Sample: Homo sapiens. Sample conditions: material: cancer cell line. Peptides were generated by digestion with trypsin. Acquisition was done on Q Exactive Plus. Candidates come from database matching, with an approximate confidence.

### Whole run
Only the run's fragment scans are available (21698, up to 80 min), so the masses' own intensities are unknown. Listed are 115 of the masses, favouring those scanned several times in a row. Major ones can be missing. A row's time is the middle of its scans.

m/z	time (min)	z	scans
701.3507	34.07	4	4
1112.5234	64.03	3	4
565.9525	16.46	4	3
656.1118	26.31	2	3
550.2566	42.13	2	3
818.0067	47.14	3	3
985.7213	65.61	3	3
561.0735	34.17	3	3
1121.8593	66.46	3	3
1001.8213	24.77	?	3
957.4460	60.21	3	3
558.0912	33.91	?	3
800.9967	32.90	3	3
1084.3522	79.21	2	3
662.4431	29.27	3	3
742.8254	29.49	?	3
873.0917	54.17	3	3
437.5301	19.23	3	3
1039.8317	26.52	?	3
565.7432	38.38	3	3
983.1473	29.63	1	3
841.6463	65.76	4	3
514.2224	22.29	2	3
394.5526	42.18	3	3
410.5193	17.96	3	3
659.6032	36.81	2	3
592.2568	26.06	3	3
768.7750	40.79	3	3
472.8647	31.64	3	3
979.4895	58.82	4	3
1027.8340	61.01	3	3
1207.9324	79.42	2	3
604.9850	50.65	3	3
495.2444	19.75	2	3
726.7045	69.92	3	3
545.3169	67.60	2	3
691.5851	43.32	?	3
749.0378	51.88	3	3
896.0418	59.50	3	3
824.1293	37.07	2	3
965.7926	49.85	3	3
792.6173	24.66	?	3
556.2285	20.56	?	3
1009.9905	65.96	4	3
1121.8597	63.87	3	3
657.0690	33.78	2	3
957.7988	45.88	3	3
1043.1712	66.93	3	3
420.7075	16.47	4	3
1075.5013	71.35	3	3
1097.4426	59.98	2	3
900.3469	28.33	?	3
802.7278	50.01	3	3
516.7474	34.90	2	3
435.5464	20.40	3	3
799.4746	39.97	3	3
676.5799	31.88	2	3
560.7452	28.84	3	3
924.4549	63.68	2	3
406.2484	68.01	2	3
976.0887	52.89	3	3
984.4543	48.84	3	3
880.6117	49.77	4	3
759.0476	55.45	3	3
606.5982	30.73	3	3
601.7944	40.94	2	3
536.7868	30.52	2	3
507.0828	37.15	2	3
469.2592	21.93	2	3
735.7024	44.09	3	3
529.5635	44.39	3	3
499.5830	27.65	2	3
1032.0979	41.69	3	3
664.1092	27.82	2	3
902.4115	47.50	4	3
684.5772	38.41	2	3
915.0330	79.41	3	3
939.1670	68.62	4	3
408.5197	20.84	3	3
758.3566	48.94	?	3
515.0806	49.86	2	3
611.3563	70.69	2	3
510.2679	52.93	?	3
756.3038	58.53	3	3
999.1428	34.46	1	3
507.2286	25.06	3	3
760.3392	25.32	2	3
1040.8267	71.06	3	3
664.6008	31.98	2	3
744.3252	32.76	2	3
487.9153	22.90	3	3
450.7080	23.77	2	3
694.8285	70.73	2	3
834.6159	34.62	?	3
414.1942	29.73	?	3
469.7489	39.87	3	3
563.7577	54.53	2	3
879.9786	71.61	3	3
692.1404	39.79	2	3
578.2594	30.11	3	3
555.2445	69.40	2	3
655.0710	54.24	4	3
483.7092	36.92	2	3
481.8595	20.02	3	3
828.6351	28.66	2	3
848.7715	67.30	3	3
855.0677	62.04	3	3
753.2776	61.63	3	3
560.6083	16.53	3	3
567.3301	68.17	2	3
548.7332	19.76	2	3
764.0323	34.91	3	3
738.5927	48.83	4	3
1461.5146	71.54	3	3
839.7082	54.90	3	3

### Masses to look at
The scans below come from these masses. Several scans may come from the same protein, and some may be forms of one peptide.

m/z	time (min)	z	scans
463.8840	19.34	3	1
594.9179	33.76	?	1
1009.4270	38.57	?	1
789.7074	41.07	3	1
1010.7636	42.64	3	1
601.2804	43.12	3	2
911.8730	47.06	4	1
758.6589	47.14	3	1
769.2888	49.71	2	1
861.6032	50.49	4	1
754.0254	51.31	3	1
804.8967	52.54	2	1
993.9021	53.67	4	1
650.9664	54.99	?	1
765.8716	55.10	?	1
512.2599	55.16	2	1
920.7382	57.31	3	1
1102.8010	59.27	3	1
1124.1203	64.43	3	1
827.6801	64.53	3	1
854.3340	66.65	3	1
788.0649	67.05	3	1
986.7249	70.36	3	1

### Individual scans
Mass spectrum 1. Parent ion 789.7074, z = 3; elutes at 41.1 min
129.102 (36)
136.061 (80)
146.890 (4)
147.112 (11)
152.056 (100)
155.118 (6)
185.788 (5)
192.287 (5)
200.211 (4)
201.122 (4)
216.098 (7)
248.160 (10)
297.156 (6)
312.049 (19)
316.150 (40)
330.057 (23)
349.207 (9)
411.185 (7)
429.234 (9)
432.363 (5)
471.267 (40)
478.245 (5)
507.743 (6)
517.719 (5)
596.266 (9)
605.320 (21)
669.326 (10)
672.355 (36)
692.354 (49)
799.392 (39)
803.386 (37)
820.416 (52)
Ion assignments:
ion	m/z
y1 +K	147.11
y2 +T	248.16
y3 +T	349.21
y6 +ANA	605.32
y7 +S	692.35
y8 +Q	820.42
b3 +SDI	316.15
b4 +L	429.23
b6 +KD	672.36
y1-H2O	129.10
y8-NH3	803.39
y16-H3PO4++	799.39
internal-SI	201.12
internal-QS	216.10
Call: SDILKDPPS[Phospho]EANSIQSANATTK
Confidence: low
Could also be: SDILKDPPSEANS[Phospho]IQSANATTK - low
Localization is not certain.
Protein: RING1 and YY1-binding protein (RYBP, Q8N488)

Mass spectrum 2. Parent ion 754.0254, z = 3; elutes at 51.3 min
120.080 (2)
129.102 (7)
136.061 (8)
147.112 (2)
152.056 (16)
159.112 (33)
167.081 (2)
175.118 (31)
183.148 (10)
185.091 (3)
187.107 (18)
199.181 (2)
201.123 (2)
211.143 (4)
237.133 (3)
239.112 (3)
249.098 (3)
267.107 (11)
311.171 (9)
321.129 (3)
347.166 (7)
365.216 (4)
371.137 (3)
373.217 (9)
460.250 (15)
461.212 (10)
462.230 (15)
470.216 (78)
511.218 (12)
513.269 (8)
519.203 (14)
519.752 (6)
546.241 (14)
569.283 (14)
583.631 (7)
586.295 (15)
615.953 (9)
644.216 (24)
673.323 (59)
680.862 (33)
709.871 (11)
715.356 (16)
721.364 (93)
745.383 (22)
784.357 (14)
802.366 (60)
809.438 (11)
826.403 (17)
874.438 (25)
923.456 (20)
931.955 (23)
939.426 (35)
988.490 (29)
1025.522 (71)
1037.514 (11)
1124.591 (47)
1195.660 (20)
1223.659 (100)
Ion assignments:
ion	m/z
y1 +R	175.12
y3 +GD	347.17
y4 +L	460.25
y9++	519.20
b2 +SV	187.11
b9	1025.52
b9++	513.27
b10 +V	1124.59
b11 +V	1223.66
b12++ +H	680.86
b13++ +E	745.38
y6-H3PO4	586.30
y7-H3PO4	673.32
y8-H3PO4	802.37
y9-H3PO4	939.43
y9-H3PO4++	470.22
y10-H3PO4++	519.75
y11-H3PO4++	569.28
y16-H3PO4++	874.44
y17-H3PO4++	931.96
y18-H3PO4++	988.49
a2	159.11
a11	1195.66
parent-H3PO4+++	721.36
internal-VH	237.13
internal-HE-CO	239.11
internal-HE-H2O	249.10
internal-HE	267.11
Call: SVIDLRPEDVVHESGS[Phospho]LGDR
Confidence: fairly high
Could also be: SVIDLRPEDVVHES[Phospho]GSLGDR - very low
Localization is not certain.
Protein: Synaptotagmin-like protein 4 (SYTL4, Q96C24)

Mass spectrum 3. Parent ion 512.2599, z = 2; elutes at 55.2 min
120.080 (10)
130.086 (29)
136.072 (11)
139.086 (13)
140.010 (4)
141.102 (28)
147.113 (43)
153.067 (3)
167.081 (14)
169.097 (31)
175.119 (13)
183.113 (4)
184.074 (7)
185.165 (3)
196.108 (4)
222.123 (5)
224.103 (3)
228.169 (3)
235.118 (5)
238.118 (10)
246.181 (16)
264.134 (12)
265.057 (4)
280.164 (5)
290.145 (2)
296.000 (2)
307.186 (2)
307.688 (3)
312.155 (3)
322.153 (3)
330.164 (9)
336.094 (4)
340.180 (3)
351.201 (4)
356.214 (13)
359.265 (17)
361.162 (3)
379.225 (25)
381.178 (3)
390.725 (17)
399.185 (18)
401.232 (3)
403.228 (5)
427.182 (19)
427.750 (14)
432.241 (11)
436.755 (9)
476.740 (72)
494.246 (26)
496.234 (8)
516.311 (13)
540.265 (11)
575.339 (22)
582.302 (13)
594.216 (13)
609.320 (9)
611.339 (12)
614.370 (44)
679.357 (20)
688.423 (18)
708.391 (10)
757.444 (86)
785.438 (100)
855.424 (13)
Ion assignments:
ion	m/z
y1 +K	147.11
y2 +V	246.18
y3 +L	359.27
y5 +TD	575.34
y6 +L	688.42
y7 +S[Phospho]	855.42
y8++ +P	476.74
b2 +AP	169.10
b3 +S[Phospho]	336.09
y1-NH3	130.09
y2-H2O	228.17
y7-H3PO4	757.44
y7-H3PO4++	379.23
y8-H3PO4++	427.75
b3-H3PO4	238.12
b4-H3PO4	351.20
a2	141.10
internal-PS[Phospho]	265.06
internal-LTD-H2O	312.16
internal-LTD	330.16
internal-PS[Phospho]LTD	594.22
Call: APS[Phospho]LTDLVK
Confidence: high
Could also be: nothing close
Protein: Zinc finger protein 609 (ZNF609, O15014)

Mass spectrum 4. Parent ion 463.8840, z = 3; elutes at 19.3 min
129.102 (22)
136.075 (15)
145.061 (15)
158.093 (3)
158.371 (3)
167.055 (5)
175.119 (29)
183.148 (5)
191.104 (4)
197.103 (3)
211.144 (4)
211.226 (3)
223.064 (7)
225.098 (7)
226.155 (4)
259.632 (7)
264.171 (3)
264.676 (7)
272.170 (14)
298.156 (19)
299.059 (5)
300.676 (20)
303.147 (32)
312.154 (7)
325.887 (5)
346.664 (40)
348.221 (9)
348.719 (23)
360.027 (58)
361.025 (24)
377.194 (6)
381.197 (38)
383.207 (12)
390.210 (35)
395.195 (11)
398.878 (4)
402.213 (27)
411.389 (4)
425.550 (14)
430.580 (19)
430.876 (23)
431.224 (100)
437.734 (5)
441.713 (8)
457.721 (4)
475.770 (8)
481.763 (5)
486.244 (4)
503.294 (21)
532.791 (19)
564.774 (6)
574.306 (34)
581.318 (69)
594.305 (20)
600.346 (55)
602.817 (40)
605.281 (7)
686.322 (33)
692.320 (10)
Ion assignments:
ion	m/z
y1 +R	175.12
y3 +SQ	390.21
y4 +L	503.29
y5 +P	600.35
y5++	300.68
b2 +SG	145.06
b5 +GQR	486.24
b6++ +H	312.15
y1-NH3	158.09
y8-H3PO4++	481.76
y10-H3PO4++	574.31
y11-H3PO4++	602.82
b6-H2O++	303.15
b7-H3PO4	692.32
b7-H3PO4++	346.66
b8-H3PO4++	395.20
parent-H3PO4+++	431.22
internal-PL-CO	183.15
internal-PL	211.14
Call: SGGQRHS[Phospho]PLSQR
Confidence: high
Could also be: nothing close
Protein: TANK-binding kinase 1-binding protein 1 (TBKBP1, A7MCY6)

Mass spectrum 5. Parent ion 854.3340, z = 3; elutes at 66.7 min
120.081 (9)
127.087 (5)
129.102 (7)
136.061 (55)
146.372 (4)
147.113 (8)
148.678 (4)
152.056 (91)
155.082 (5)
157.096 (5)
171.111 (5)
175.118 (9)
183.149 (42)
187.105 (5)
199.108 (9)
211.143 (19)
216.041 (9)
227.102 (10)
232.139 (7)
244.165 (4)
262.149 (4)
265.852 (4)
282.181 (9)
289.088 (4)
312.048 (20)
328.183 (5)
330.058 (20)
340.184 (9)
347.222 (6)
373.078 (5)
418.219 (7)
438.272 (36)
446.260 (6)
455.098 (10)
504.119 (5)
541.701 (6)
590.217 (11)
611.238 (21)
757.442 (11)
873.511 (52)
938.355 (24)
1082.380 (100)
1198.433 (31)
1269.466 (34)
Ion assignments:
ion	m/z
y1 +R	175.12
y2 +G	232.14
y3 +W	418.22
y6 +Y[Phospho]YN	938.36
y8 +ME	1198.43
y9 +A	1269.47
b6	611.24
b9 +Y[Phospho]ID	1082.38
b9++	541.70
b10++ +P	590.22
internal-PIA	282.18
internal-MEY[Phospho]	504.12
Imm-Y(ph)	216.04
Call: HGSEEAY[Phospho]IDPIAMEY[Phospho]YNWGR
Confidence: low
Could also be: HGSEEAY[Phospho]IDPIAMEYY[Phospho]NWGR - very low
Localization is not certain.
Protein: Linker for activation of T-cells family member 2 (LAT2, Q9GZY6)

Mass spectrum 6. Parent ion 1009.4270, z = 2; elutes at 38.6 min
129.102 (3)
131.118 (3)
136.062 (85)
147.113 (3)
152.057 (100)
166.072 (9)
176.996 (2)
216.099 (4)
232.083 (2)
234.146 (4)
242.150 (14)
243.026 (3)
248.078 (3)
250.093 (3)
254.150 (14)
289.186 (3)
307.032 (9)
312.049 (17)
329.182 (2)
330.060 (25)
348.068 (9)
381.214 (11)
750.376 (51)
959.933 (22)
Ion assignments:
ion	m/z
y1 +K	147.11
y2 +S	234.15
y3 +F	381.21
y7	750.38
y1-H2O	129.10
b3-H2O	254.15
internal-SLQ	329.18
Call: ASLQSGQEGAGDS[Phospho]PGSQFSK
Confidence: low
Could also be: nothing close
Protein: Forkhead box protein O1 (FOXO1, Q12778), if the peptide is right

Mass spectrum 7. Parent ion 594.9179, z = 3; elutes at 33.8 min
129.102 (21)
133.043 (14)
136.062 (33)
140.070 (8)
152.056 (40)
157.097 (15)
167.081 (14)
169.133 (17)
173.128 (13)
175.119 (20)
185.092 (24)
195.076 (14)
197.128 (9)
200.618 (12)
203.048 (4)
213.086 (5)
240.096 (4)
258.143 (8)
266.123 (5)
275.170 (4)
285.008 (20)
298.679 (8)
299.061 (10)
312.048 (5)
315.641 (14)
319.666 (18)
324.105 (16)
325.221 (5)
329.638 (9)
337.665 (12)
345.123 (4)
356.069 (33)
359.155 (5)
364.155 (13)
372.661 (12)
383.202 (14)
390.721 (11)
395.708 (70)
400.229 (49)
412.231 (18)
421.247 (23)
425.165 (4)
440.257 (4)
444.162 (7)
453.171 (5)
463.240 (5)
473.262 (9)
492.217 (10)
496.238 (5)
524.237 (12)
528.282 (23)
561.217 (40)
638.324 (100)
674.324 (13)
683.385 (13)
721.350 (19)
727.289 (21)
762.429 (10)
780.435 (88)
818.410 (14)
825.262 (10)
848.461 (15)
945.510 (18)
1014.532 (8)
Ion assignments:
ion	m/z
y1 +R	175.12
y3 +PQ	400.23
y3++	200.62
y5++ +PV	298.68
y6 +S	683.39
y7 +P	780.44
y7++	390.72
b2 +RS[Phospho]	324.11
y3-NH3	383.20
y7-H2O	762.43
b5-H3PO4	561.22
b6-H3PO4++	329.64
b7-H2O	825.26
b8-H3PO4++	453.17
internal-PSC[Carbamidomethyl]	345.12
Imm-C(cam)	133.04
Call: RS[Phospho]PAS[Phospho]PSC[Carbamidomethyl]PSPVPQR
Confidence: high
Could also be: nothing close
Protein: TANK-binding kinase 1-binding protein 1 (TBKBP1, A7MCY6)

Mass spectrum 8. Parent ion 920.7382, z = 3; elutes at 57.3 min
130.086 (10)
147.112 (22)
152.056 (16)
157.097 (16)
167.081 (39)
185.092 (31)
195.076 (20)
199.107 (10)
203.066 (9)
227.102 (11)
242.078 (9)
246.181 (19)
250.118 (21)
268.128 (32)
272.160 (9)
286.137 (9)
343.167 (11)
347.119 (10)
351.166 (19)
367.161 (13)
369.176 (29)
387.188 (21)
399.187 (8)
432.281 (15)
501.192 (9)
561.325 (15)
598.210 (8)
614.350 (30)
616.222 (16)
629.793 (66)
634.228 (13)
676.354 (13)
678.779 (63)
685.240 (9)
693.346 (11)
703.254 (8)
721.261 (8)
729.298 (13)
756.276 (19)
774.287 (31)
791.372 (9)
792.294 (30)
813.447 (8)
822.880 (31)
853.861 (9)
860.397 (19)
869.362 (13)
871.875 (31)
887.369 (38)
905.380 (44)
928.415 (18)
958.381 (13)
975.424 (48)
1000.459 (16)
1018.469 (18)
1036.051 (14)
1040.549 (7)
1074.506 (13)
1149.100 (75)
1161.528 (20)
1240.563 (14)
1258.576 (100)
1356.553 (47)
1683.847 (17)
Ion assignments:
ion	m/z
y1 +K	147.11
y2 +V	246.18
y4 +SV	432.28
y5 +E	561.33
y6 +D	676.35
y7 +D	791.37
y8 +S[Phospho]	958.38
y12	1356.55
y12++	678.78
y13++ +T	729.30
y16++ +PST	871.88
y17++ +I	928.42
b2 +DS	203.07
b4 +GS	347.12
b7 +DTA	634.23
b8 +S	721.26
b9 +A	792.29
b10 +I	905.38
b11 +I	1018.47
y1-NH3	130.09
y5-H2O++	272.16
y7-H2O++	387.19
y8-H3PO4	860.40
y9-H3PO4	975.42
y10-H3PO4	1074.51
y11-H3PO4	1161.53
y12-H3PO4	1258.58
y12-H3PO4++	629.79
y16-H3PO4++	822.88
b3-H2O	242.08
b7-H2O	616.22
b8-H2O	703.25
b9-H2O	774.29
b10-H2O	887.37
b11-H2O	1000.46
internal-PS-CO	157.10
internal-PS-H2O	167.08
internal-PS	185.09
internal-TP	199.11
internal-PST-H2O	268.13
internal-PST	286.14
internal-PSVD	399.19
Call: DSGSDTASAIIPSTTPSVDS[Phospho]DDESVVK
Confidence: high
Could also be: nothing close
Protein: Rab11 family-interacting protein 1 (RAB11FIP1, Q6WKZ4)

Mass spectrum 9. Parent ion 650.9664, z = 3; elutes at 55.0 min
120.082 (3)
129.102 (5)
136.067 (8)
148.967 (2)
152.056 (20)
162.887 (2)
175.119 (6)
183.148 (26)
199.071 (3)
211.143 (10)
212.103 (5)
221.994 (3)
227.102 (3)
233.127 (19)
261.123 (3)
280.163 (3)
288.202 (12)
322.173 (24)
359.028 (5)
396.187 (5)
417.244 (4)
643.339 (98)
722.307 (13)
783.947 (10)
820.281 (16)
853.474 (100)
Ion assignments:
ion	m/z
y1 +R	175.12
y2 +I	288.20
y3 +E	417.24
y5 +PE	643.34
y5++	322.17
y7 +PL	853.47
b2 +PN	212.10
b4 +PS	396.19
b8-H2O	820.28
internal-PL-CO	183.15
internal-PL	211.14
internal-PE	227.10
internal-PY-CO	233.13
internal-PY	261.12
Call: PNPSSTSS[Phospho]PYPLPEEIR
Confidence: low
Could also be: PNPSS[Phospho]TSSPYPLPEEIR - very low; PNPSSTS[Phospho]SPYPLPEEIR - very low; PNPSST[Phospho]SSPYPLPEEIR - very low
Localization is not certain.
Protein: Src kinase-associated phosphoprotein 2 (SKAP2, O75563)

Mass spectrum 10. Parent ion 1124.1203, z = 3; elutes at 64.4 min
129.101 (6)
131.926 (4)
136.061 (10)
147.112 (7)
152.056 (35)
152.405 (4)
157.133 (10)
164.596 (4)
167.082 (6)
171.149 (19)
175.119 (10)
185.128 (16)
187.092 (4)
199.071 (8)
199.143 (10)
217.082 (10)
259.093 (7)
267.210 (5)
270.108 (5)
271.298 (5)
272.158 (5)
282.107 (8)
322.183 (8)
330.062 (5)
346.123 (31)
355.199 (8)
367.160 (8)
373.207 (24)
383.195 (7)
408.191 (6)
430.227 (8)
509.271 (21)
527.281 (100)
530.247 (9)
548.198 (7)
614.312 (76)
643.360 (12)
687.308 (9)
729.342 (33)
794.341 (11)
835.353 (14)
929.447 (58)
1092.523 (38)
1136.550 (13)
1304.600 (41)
Ion assignments:
ion	m/z
y1 +K	147.11
y3 +PE	373.21
y4 +G	430.23
y5 +P	527.28
y6 +S	614.31
y7 +D	729.34
y9 +SL	929.45
y10 +Y	1092.52
y12 +PD	1304.60
y15++ +PTS[Phospho]	835.35
b2 +AL	185.13
b3 +S	272.16
b5 +EE	530.25
y1-H2O	129.10
y3-H2O	355.20
y5-H2O	509.27
y13-H3PO4++	687.31
b4-H2O	383.20
a2	157.13
internal-SE-H2O	199.07
internal-SE	217.08
internal-EE	259.09
internal-SEE	346.12
Call: ALSEEMADTLEEGSAS[Phospho]PTS[Phospho]PDYSLDSPGPEK
Confidence: low
Could also be: ALSEEMADT[Phospho]LEEGSASPTS[Phospho]PDYSLDSPGPEK - very low; ALSEEMADTLEEGS[Phospho]ASPTS[Phospho]PDYSLDSPGPEK - very low
Localization is not certain.
Protein: SAM and SH3 domain-containing protein 3 (SASH3, O75995)

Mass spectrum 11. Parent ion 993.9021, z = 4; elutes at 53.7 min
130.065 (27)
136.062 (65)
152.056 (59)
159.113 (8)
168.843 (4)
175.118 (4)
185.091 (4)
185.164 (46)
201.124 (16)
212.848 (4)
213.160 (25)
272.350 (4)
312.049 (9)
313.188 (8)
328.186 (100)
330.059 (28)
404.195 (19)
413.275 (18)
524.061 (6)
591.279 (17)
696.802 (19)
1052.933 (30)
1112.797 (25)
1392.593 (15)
Ion assignments:
ion	m/z
y3 +PC[Carbamidomethyl]K	404.20
y11	1392.59
y11++	696.80
b2 +VL	213.16
b3 +D	328.19
y18-H3PO4++	1052.93
a2	185.16
Call: VLDIPS[Phospho]KYDWSGAEES[Phospho]DDENAVC[Carbamidomethyl]AAQNC[Carbamidomethyl]QRPC[Carbamidomethyl]K
Confidence: very low
Could also be: VLDIPSKYDWS[Phospho]GAEES[Phospho]DDENAVC[Carbamidomethyl]AAQNC[Carbamidomethyl]QRPC[Carbamidomethyl]K - very low; VLDIPSKY[Phospho]DWSGAEES[Phospho]DDENAVC[Carbamidomethyl]AAQNC[Carbamidomethyl]QRPC[Carbamidomethyl]K - very low
Localization is not certain.
Protein: Lysine-specific demethylase 5A (KDM5A, P29375), if the peptide is right

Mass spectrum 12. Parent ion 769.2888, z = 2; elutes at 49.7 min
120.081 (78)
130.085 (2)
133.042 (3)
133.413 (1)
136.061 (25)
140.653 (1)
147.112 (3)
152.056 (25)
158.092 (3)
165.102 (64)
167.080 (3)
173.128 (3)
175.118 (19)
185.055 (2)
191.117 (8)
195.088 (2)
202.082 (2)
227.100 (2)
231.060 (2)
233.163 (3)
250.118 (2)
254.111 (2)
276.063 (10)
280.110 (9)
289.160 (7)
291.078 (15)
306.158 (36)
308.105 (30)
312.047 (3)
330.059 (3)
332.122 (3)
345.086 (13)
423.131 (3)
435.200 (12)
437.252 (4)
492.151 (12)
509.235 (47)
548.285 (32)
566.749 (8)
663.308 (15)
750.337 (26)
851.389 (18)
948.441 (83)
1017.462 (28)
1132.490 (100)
Ion assignments:
ion	m/z
y1 +R	175.12
y2 +M	306.16
y3 +E	435.20
y4 +L	548.29
y5 +D	663.31
y6 +S	750.34
y7 +T	851.39
y8 +P	948.44
b2 +FC[Carbamidomethyl]	308.11
b3 +D	423.13
y1-NH3	158.09
y9-H3PO4	1017.46
y9-H3PO4++	509.24
y10-H3PO4	1132.49
y10-H3PO4++	566.75
b4-H3PO4	492.15
a2	280.11
internal-C[Carbamidomethyl]D	276.06
Imm-F	120.08
Imm-C(cam)	133.04
Call: FC[Carbamidomethyl]DS[Phospho]PTSDLEMR
Confidence: high
Could also be: nothing close
Protein: Zinc finger protein 609 (ZNF609, O15014)

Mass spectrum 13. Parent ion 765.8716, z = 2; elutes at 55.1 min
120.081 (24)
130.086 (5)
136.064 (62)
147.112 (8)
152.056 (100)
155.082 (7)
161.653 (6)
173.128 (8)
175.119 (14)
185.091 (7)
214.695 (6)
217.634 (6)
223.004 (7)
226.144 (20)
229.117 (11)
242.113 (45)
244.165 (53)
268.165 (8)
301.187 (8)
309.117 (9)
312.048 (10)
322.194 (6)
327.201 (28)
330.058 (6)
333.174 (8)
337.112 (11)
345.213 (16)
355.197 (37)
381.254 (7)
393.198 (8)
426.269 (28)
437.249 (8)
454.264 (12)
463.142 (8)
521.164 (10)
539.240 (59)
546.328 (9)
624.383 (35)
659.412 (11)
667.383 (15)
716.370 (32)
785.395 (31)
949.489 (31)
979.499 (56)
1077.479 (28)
Ion assignments:
ion	m/z
y1 +R	175.12
y6	716.37
y9 +PPS[Phospho]	1077.48
y9++	539.24
b2 +SP	185.09
b3 +G	242.11
b4 +L	355.20
b5 +V	454.26
y7-H3PO4	785.40
y7-H3PO4++	393.20
y9-H3PO4	979.50
a4	327.20
a5	426.27
internal-PGL	268.17
Imm-F	120.08
Call: SPGLVPPS[Phospho]PEFAPR
Confidence: high
Could also be: nothing close
Protein: Zinc finger protein 768 (ZNF768, Q9H5H4)

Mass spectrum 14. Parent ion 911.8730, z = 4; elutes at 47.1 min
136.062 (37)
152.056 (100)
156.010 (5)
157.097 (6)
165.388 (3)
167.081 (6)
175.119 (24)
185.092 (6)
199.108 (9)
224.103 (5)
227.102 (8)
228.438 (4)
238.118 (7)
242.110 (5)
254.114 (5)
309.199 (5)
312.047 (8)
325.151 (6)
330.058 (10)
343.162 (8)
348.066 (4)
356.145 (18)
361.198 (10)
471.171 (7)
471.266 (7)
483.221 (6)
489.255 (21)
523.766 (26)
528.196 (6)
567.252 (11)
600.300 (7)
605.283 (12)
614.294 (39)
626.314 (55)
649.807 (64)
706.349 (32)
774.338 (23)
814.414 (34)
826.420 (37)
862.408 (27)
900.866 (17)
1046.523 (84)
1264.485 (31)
Ion assignments:
ion	m/z
y1 +R	175.12
y2 +W	361.20
y3 +Q	489.26
y4 +H	626.31
y6 +SI	826.42
y14++	900.87
b8	774.34
y10-NH3++	605.28
b3-H2O	238.12
b6-H2O	483.22
internal-GPTS	343.16
internal-PEE	356.15
internal-PEED	471.17
Call: TGPTSGLC[Carbamidomethyl]PSASPEEDEESEDY[Phospho]QNSASIHQWR
Confidence: very low
Could also be: TGPTSGLC[Carbamidomethyl]PSASPEEDEES[Phospho]EDYQNSASIHQWR - very low; TGPTSGLC[Carbamidomethyl]PSASPEEDEESEDYQNS[Phospho]ASIHQWR - very low; TGPTSGLC[Carbamidomethyl]PSAS[Phospho]PEEDEESEDYQNSASIHQWR - very low
Localization is not certain.
Protein: Linker for activation of T-cells family member 2 (LAT2, Q9GZY6), if the peptide is right

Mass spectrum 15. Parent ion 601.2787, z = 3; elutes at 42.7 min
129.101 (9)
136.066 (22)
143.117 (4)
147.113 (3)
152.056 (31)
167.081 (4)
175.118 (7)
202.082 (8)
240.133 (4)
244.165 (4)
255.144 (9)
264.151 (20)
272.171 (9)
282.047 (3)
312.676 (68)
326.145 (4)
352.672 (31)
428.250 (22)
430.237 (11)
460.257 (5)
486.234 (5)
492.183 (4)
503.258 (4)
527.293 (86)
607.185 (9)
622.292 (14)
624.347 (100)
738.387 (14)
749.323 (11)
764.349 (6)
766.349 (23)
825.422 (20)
Ion assignments:
ion	m/z
y1 +R	175.12
y2 +P	272.17
y4 +GT	430.24
y5 +P	527.29
y5++	264.15
y6 +P	624.35
y6++	312.68
y7 +N	738.39
y8 +S	825.42
b2 +NS[Phospho]	282.05
b5 +PNN	607.19
y2-NH3	255.14
b6-H3PO4	622.29
b8-H3PO4	766.35
internal-SN	202.08
internal-PNN	326.15
Call: NS[Phospho]PNNISGISNPPGTPR
Confidence: high
Could also be: nothing close
Protein: Single-stranded DNA-binding protein 3 (SSBP3, Q9BWW4)

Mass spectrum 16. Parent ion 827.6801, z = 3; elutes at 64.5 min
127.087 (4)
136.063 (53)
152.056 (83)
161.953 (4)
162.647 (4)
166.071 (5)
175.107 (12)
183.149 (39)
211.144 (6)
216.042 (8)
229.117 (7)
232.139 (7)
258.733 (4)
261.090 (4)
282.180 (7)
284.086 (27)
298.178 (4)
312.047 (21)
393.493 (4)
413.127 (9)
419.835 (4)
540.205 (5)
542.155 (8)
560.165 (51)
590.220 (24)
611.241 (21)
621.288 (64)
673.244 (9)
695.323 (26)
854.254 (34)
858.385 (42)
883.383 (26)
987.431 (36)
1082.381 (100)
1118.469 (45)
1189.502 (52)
Ion assignments:
ion	m/z
y2 +GR	232.14
y5 +YNW	695.32
y6 +Y	858.39
y7 +E	987.43
y8 +M	1118.47
y9 +A	1189.50
b5	540.21
b6 +A	611.24
b9 +Y[Phospho]ID	1082.38
b10++ +P	590.22
internal-PI-CO	183.15
internal-PI	211.14
internal-ID	229.12
internal-ME	261.09
internal-PIA	282.18
Imm-Y(ph)	216.04
Call: HGSEEAY[Phospho]IDPIAMEYYNWGR
Confidence: high
Could also be: nothing close
Protein: Linker for activation of T-cells family member 2 (LAT2, Q9GZY6)

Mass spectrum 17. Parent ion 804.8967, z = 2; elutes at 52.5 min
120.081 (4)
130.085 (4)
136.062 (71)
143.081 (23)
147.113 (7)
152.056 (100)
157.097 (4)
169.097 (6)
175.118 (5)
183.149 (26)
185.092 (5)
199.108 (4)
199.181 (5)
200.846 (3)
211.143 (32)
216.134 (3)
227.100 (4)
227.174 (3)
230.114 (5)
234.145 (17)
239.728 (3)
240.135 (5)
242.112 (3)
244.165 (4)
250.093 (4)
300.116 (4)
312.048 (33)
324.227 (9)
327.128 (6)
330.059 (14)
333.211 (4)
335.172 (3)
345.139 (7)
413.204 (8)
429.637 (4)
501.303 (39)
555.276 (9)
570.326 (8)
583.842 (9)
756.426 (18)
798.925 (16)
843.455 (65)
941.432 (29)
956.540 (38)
Ion assignments:
ion	m/z
y1 +K	147.11
y2 +S	234.15
y3 +V	333.21
y5 +PA	501.30
y9	941.43
b2 +AA	143.08
b3 +S	230.11
b4 +D	345.14
b6 +PL	555.28
y1-NH3	130.09
y2-H2O	216.13
y6-H3PO4	570.33
y8-H3PO4	756.43
y9-H3PO4	843.46
y10-H3PO4	956.54
y12-H3PO4++	583.84
b4-H2O	327.13
internal-PA	169.10
internal-PL-CO	183.15
internal-LL-CO	199.18
internal-PL	211.14
internal-LL	227.17
internal-SDP	300.12
internal-PLL	324.23
internal-SDPL	413.20
Call: AASDPLLSSVS[Phospho]PAVSK
Confidence: fairly high
Could also be: AASDPLLSS[Phospho]VSPAVSK - very low
Localization is not certain.
Protein: Transcription factor E3 (TFE3, P19532)

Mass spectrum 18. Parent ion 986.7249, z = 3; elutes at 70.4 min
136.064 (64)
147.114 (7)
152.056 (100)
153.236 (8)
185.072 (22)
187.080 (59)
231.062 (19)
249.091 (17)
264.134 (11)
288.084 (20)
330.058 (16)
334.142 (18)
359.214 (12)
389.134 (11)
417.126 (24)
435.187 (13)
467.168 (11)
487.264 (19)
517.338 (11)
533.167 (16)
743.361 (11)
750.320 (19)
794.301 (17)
Ion assignments:
ion	m/z
y4	533.17
b2 +DD	231.06
b3 +G	288.08
b4 +E	417.13
y3-H3PO4	334.14
y4-H3PO4	435.19
y7-H3PO4	750.32
Call: DDGELGGNFLHSFQNDNYSPSMTM[Oxidation]S[Phospho]V
Confidence: low
Could also be: DDGELGGNFLHSFQNDNYSPSMT[Phospho]M[Oxidation]SV - very low; DDGELGGNFLHSFQNDNYS[Phospho]PSMTM[Oxidation]SV - very low
Localization is not certain.
Protein: Single-stranded DNA-binding protein 3 (SSBP3, Q9BWW4), if the peptide is right

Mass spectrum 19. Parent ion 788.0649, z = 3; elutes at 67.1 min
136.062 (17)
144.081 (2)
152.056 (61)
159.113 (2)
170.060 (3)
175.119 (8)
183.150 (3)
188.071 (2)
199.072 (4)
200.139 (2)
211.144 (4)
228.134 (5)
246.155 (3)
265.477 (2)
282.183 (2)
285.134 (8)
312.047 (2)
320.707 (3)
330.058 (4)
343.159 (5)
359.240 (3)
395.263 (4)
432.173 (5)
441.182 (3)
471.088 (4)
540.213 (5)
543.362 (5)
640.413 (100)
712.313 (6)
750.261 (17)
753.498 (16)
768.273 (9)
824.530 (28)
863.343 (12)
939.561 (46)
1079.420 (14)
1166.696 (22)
Ion assignments:
ion	m/z
y1 +R	175.12
y2 +A	246.16
y3 +I	359.24
y5 +LA	543.36
y6 +P	640.41
y6++	320.71
y7 +I	753.50
y8 +A	824.53
y9 +D	939.56
y11 +NL	1166.70
b2 +HF	285.13
b7	768.27
b8++ +I	441.18
b13++	712.31
b7-H2O	750.26
b8-H2O	863.34
b8-H2O++	432.17
b10-H2O	1079.42
b10-H2O++	540.21
internal-IP-CO	183.15
internal-NL-CO	200.14
internal-IP	211.14
internal-NL	228.13
internal-AIP	282.18
internal-NLD	343.16
internal-AIPL	395.26
Call: HFS[Phospho]SAGTIESVNLDAIPLAIAR
Confidence: low
Could also be: HFSS[Phospho]AGTIESVNLDAIPLAIAR - low
Localization is not certain.
Protein: Capping protein-inhibiting regulator of actin dynamics (CRACD, Q6ZU35)

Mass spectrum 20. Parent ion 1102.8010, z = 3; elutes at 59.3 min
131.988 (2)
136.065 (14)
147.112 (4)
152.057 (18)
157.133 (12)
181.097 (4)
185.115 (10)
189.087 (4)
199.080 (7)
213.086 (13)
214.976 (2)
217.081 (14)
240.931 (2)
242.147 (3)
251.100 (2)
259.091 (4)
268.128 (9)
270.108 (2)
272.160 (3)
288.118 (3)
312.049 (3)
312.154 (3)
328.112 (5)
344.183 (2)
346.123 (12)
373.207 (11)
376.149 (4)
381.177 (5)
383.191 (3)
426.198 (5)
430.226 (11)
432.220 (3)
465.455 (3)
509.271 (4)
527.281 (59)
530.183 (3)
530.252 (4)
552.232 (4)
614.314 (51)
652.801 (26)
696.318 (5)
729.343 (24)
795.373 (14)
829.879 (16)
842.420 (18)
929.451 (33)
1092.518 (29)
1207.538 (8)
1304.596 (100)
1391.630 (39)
Ion assignments:
ion	m/z
y1 +K	147.11
y3 +PE	373.21
y4 +G	430.23
y5 +P	527.28
y6 +S	614.31
y7 +D	729.34
y8 +L	842.42
y9 +S	929.45
y10 +Y	1092.52
y11 +D	1207.54
y12 +P	1304.60
y12++	652.80
y13 +S	1391.63
y13++	696.32
y15++ +PT	795.37
b3 +ALS	272.16
b5 +EE	530.25
y5-H2O	509.27
y16-H3PO4++	829.88
b4-H2O	383.19
a2	157.13
internal-TS	189.09
internal-PD	213.09
internal-SE	217.08
internal-YS	251.10
internal-EE	259.09
internal-ADT-H2O	270.11
internal-ADT	288.12
internal-SEE-H2O	328.11
internal-TLE	344.18
internal-SEE	346.12
internal-PDY	376.15
internal-PGPE	381.18
Call: ALSEEM[Oxidation]ADTLEEGSAS[Phospho]PTSPDYSLDSPGPEK
Confidence: fairly high
Could also be: nothing close
Protein: SAM and SH3 domain-containing protein 3 (SASH3, O75995)

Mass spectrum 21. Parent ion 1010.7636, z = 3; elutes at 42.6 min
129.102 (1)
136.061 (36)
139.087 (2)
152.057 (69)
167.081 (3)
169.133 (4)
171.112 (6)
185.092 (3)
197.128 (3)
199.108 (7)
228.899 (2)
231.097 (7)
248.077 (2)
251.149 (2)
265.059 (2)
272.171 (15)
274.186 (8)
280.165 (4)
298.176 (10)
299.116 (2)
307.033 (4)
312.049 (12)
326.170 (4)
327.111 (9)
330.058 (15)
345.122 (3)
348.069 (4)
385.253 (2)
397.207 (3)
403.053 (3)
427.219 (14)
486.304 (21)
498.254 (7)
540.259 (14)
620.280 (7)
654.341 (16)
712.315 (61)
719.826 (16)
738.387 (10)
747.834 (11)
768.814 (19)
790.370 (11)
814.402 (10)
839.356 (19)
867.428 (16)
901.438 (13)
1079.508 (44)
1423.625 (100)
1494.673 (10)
Ion assignments:
ion	m/z
y2 +PR	272.17
y3 +L	385.25
y4 +T	486.30
y6 +HD	738.39
y7 +E	867.43
y9 +PD	1079.51
y9++	540.26
y10++ +C[Carbamidomethyl]	620.28
y12 +PS	1423.63
y12++	712.32
y13 +A	1494.67
y13++	747.83
b2 +TP	199.11
b3 +V	298.18
b4 +E	427.22
b5 +A	498.25
b7 +GV	654.34
b3-H2O	280.17
a2	171.11
internal-PS-H2O	167.08
internal-PV-CO	169.13
internal-PS	185.09
internal-PV	197.13
internal-PVE	326.17
internal-PSC[Carbamidomethyl]-H2O	327.11
internal-PSC[Carbamidomethyl]	345.12
internal-PVEA	397.21
Call: TPVEAGVSQS[Phospho]DAENAAPSC[Carbamidomethyl]PDEHDTLPR
Confidence: low
Could also be: TPVEAGVS[Phospho]QSDAENAAPSC[Carbamidomethyl]PDEHDTLPR - low
Localization is not certain.
Protein: Zinc finger protein 335 (ZNF335, Q9H4Z2)

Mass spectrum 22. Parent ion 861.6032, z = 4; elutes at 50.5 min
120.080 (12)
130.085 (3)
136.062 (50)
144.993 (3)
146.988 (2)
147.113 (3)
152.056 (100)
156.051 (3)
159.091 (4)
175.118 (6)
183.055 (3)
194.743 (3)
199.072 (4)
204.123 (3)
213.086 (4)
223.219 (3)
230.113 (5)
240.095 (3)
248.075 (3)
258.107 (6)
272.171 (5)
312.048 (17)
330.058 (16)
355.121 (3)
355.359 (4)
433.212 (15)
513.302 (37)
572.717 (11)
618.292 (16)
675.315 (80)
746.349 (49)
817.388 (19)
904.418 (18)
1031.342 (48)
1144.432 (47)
Ion assignments:
ion	m/z
y1 +R	175.12
y4 +GNS	433.21
y6 +GQ	618.29
y7 +G	675.32
y8 +A	746.35
y9 +A	817.39
y10 +S	904.42
b9	1031.34
b10 +L	1144.43
b10++	572.72
internal-TQ	230.11
Imm-F	120.08
Call: RGS[Phospho]DASDFDLLETQSAC[Carbamidomethyl]SDTSESSAAGGQGNSR
Confidence: low
Could also be: RGSDAS[Phospho]DFDLLETQSAC[Carbamidomethyl]SDTSESSAAGGQGNSR - low
Localization is not certain.
Protein: Microtubule-actin cross-linking factor 1, isoforms 6/7 (MACF1, O94854)

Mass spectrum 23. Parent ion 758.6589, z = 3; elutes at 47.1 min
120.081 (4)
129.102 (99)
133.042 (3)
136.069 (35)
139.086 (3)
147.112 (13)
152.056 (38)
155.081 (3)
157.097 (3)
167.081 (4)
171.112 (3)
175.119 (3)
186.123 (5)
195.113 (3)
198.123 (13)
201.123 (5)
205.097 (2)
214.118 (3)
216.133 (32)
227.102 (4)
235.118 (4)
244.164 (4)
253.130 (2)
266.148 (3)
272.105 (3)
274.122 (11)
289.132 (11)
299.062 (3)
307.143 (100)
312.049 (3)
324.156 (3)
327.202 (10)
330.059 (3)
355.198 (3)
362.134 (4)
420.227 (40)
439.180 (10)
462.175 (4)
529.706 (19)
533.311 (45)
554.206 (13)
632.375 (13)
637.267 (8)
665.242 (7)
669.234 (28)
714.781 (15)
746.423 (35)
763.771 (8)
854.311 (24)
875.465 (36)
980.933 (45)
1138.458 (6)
Ion assignments:
ion	m/z
y1 +K	147.11
y2 +C[Carbamidomethyl]	307.14
y3 +I	420.23
y4 +L	533.31
y5 +V	632.38
y6 +N	746.42
y7 +E	875.47
b2 +SK	216.13
b3++ +P	157.10
y1-H2O	129.10
y2-H2O	289.13
y17-H3PO4++	980.93
b2-H2O	198.12
b11-H3PO4	1138.46
internal-NV-CO	186.12
internal-PP	195.11
internal-NV	214.12
internal-PE	227.10
internal-IC[Carbamidomethyl]	274.12
internal-PPE	324.16
internal-NVL	327.20
internal-PPED	439.18
internal-PPEDD	554.21
internal-PPEDDD	669.23
Imm-C(cam)	133.04
Call: SKPPEDDDANS[Phospho]YENVLIC[Carbamidomethyl]K
Confidence: fairly high
Could also be: nothing close
Protein: Linker for activation of T-cells family member 2 (LAT2, Q9GZY6)

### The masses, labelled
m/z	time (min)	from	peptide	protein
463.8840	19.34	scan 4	SGGQRHS[Phospho]PLSQR	TBKBP1
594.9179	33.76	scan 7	RS[Phospho]PAS[Phospho]PSC[Carbamidomethyl]PSPVPQR	TBKBP1
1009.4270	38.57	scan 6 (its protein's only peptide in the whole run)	ASLQSGQEGAGDS[Phospho]PGSQFSK (uncertain)	FOXO1, if the peptide is right (rests on one peptide)
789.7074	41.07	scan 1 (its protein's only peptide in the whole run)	SDILKDPPS[Phospho]EANSIQSANATTK (site uncertain)	RYBP (rests on one peptide)
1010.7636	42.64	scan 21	TPVEAGVSQS[Phospho]DAENAAPSC[Carbamidomethyl]PDEHDTLPR (site uncertain)	ZNF335
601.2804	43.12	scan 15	NS[Phospho]PNNISGISNPPGTPR	SSBP3
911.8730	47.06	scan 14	TGPTSGLC[Carbamidomethyl]PSASPEEDEESEDY[Phospho]QNSASIHQWR (only a guess)	LAT2, if the peptide is right
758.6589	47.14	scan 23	SKPPEDDDANS[Phospho]YENVLIC[Carbamidomethyl]K	LAT2
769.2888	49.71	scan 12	FC[Carbamidomethyl]DS[Phospho]PTSDLEMR	ZNF609
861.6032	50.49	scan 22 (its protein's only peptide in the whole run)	RGS[Phospho]DASDFDLLETQSAC[Carbamidomethyl]SDTSESSAAGGQGNSR (site uncertain)	MACF1 (rests on one peptide)
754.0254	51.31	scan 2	SVIDLRPEDVVHESGS[Phospho]LGDR (site uncertain)	SYTL4
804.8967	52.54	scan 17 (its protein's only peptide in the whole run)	AASDPLLSSVS[Phospho]PAVSK (site uncertain)	TFE3 (rests on one peptide)
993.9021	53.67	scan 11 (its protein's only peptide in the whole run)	VLDIPS[Phospho]KYDWSGAEES[Phospho]DDENAVC[Carbamidomethyl]AAQNC[Carbamidomethyl]QRPC[Carbamidomethyl]K (only a guess)	KDM5A, if the peptide is right (rests on one peptide)
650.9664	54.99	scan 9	PNPSSTSS[Phospho]PYPLPEEIR (site uncertain)	SKAP2
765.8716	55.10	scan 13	SPGLVPPS[Phospho]PEFAPR	ZNF768
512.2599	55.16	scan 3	APS[Phospho]LTDLVK	ZNF609
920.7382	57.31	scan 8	DSGSDTASAIIPSTTPSVDS[Phospho]DDESVVK	RAB11FIP1
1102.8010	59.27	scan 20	ALSEEM[Oxidation]ADTLEEGSAS[Phospho]PTSPDYSLDSPGPEK	SASH3
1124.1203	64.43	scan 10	ALSEEMADTLEEGSAS[Phospho]PTS[Phospho]PDYSLDSPGPEK (site uncertain)	SASH3
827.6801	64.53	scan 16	HGSEEAY[Phospho]IDPIAMEYYNWGR	LAT2
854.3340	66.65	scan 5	HGSEEAY[Phospho]IDPIAMEY[Phospho]YNWGR (site uncertain)	LAT2
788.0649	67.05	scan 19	HFS[Phospho]SAGTIESVNLDAIPLAIAR (site uncertain)	CRACD
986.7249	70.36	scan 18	DDGELGGNFLHSFQNDNYSPSMTM[Oxidation]S[Phospho]V (only a guess)	SSBP3, if the peptide is right

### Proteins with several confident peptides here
- Scans 3 and 12: 2 peptides of Zinc finger protein 609 (ZNF609, O15014). These scans cover residues 355-366 and 1053-1061 of its 1411 residues.
- Scans 4 and 7: 2 peptides of TANK-binding kinase 1-binding protein 1 (TBKBP1, A7MCY6). These scans cover residues 329-340 and 384-398 of its 615 residues.
- Scans 5, 16 and 23: 2 peptides of Linker for activation of T-cells family member 2 (LAT2, Q9GZY6). These scans cover residues 104-123 and 125-143 of its 243 residues. Scan 14 may belong here too.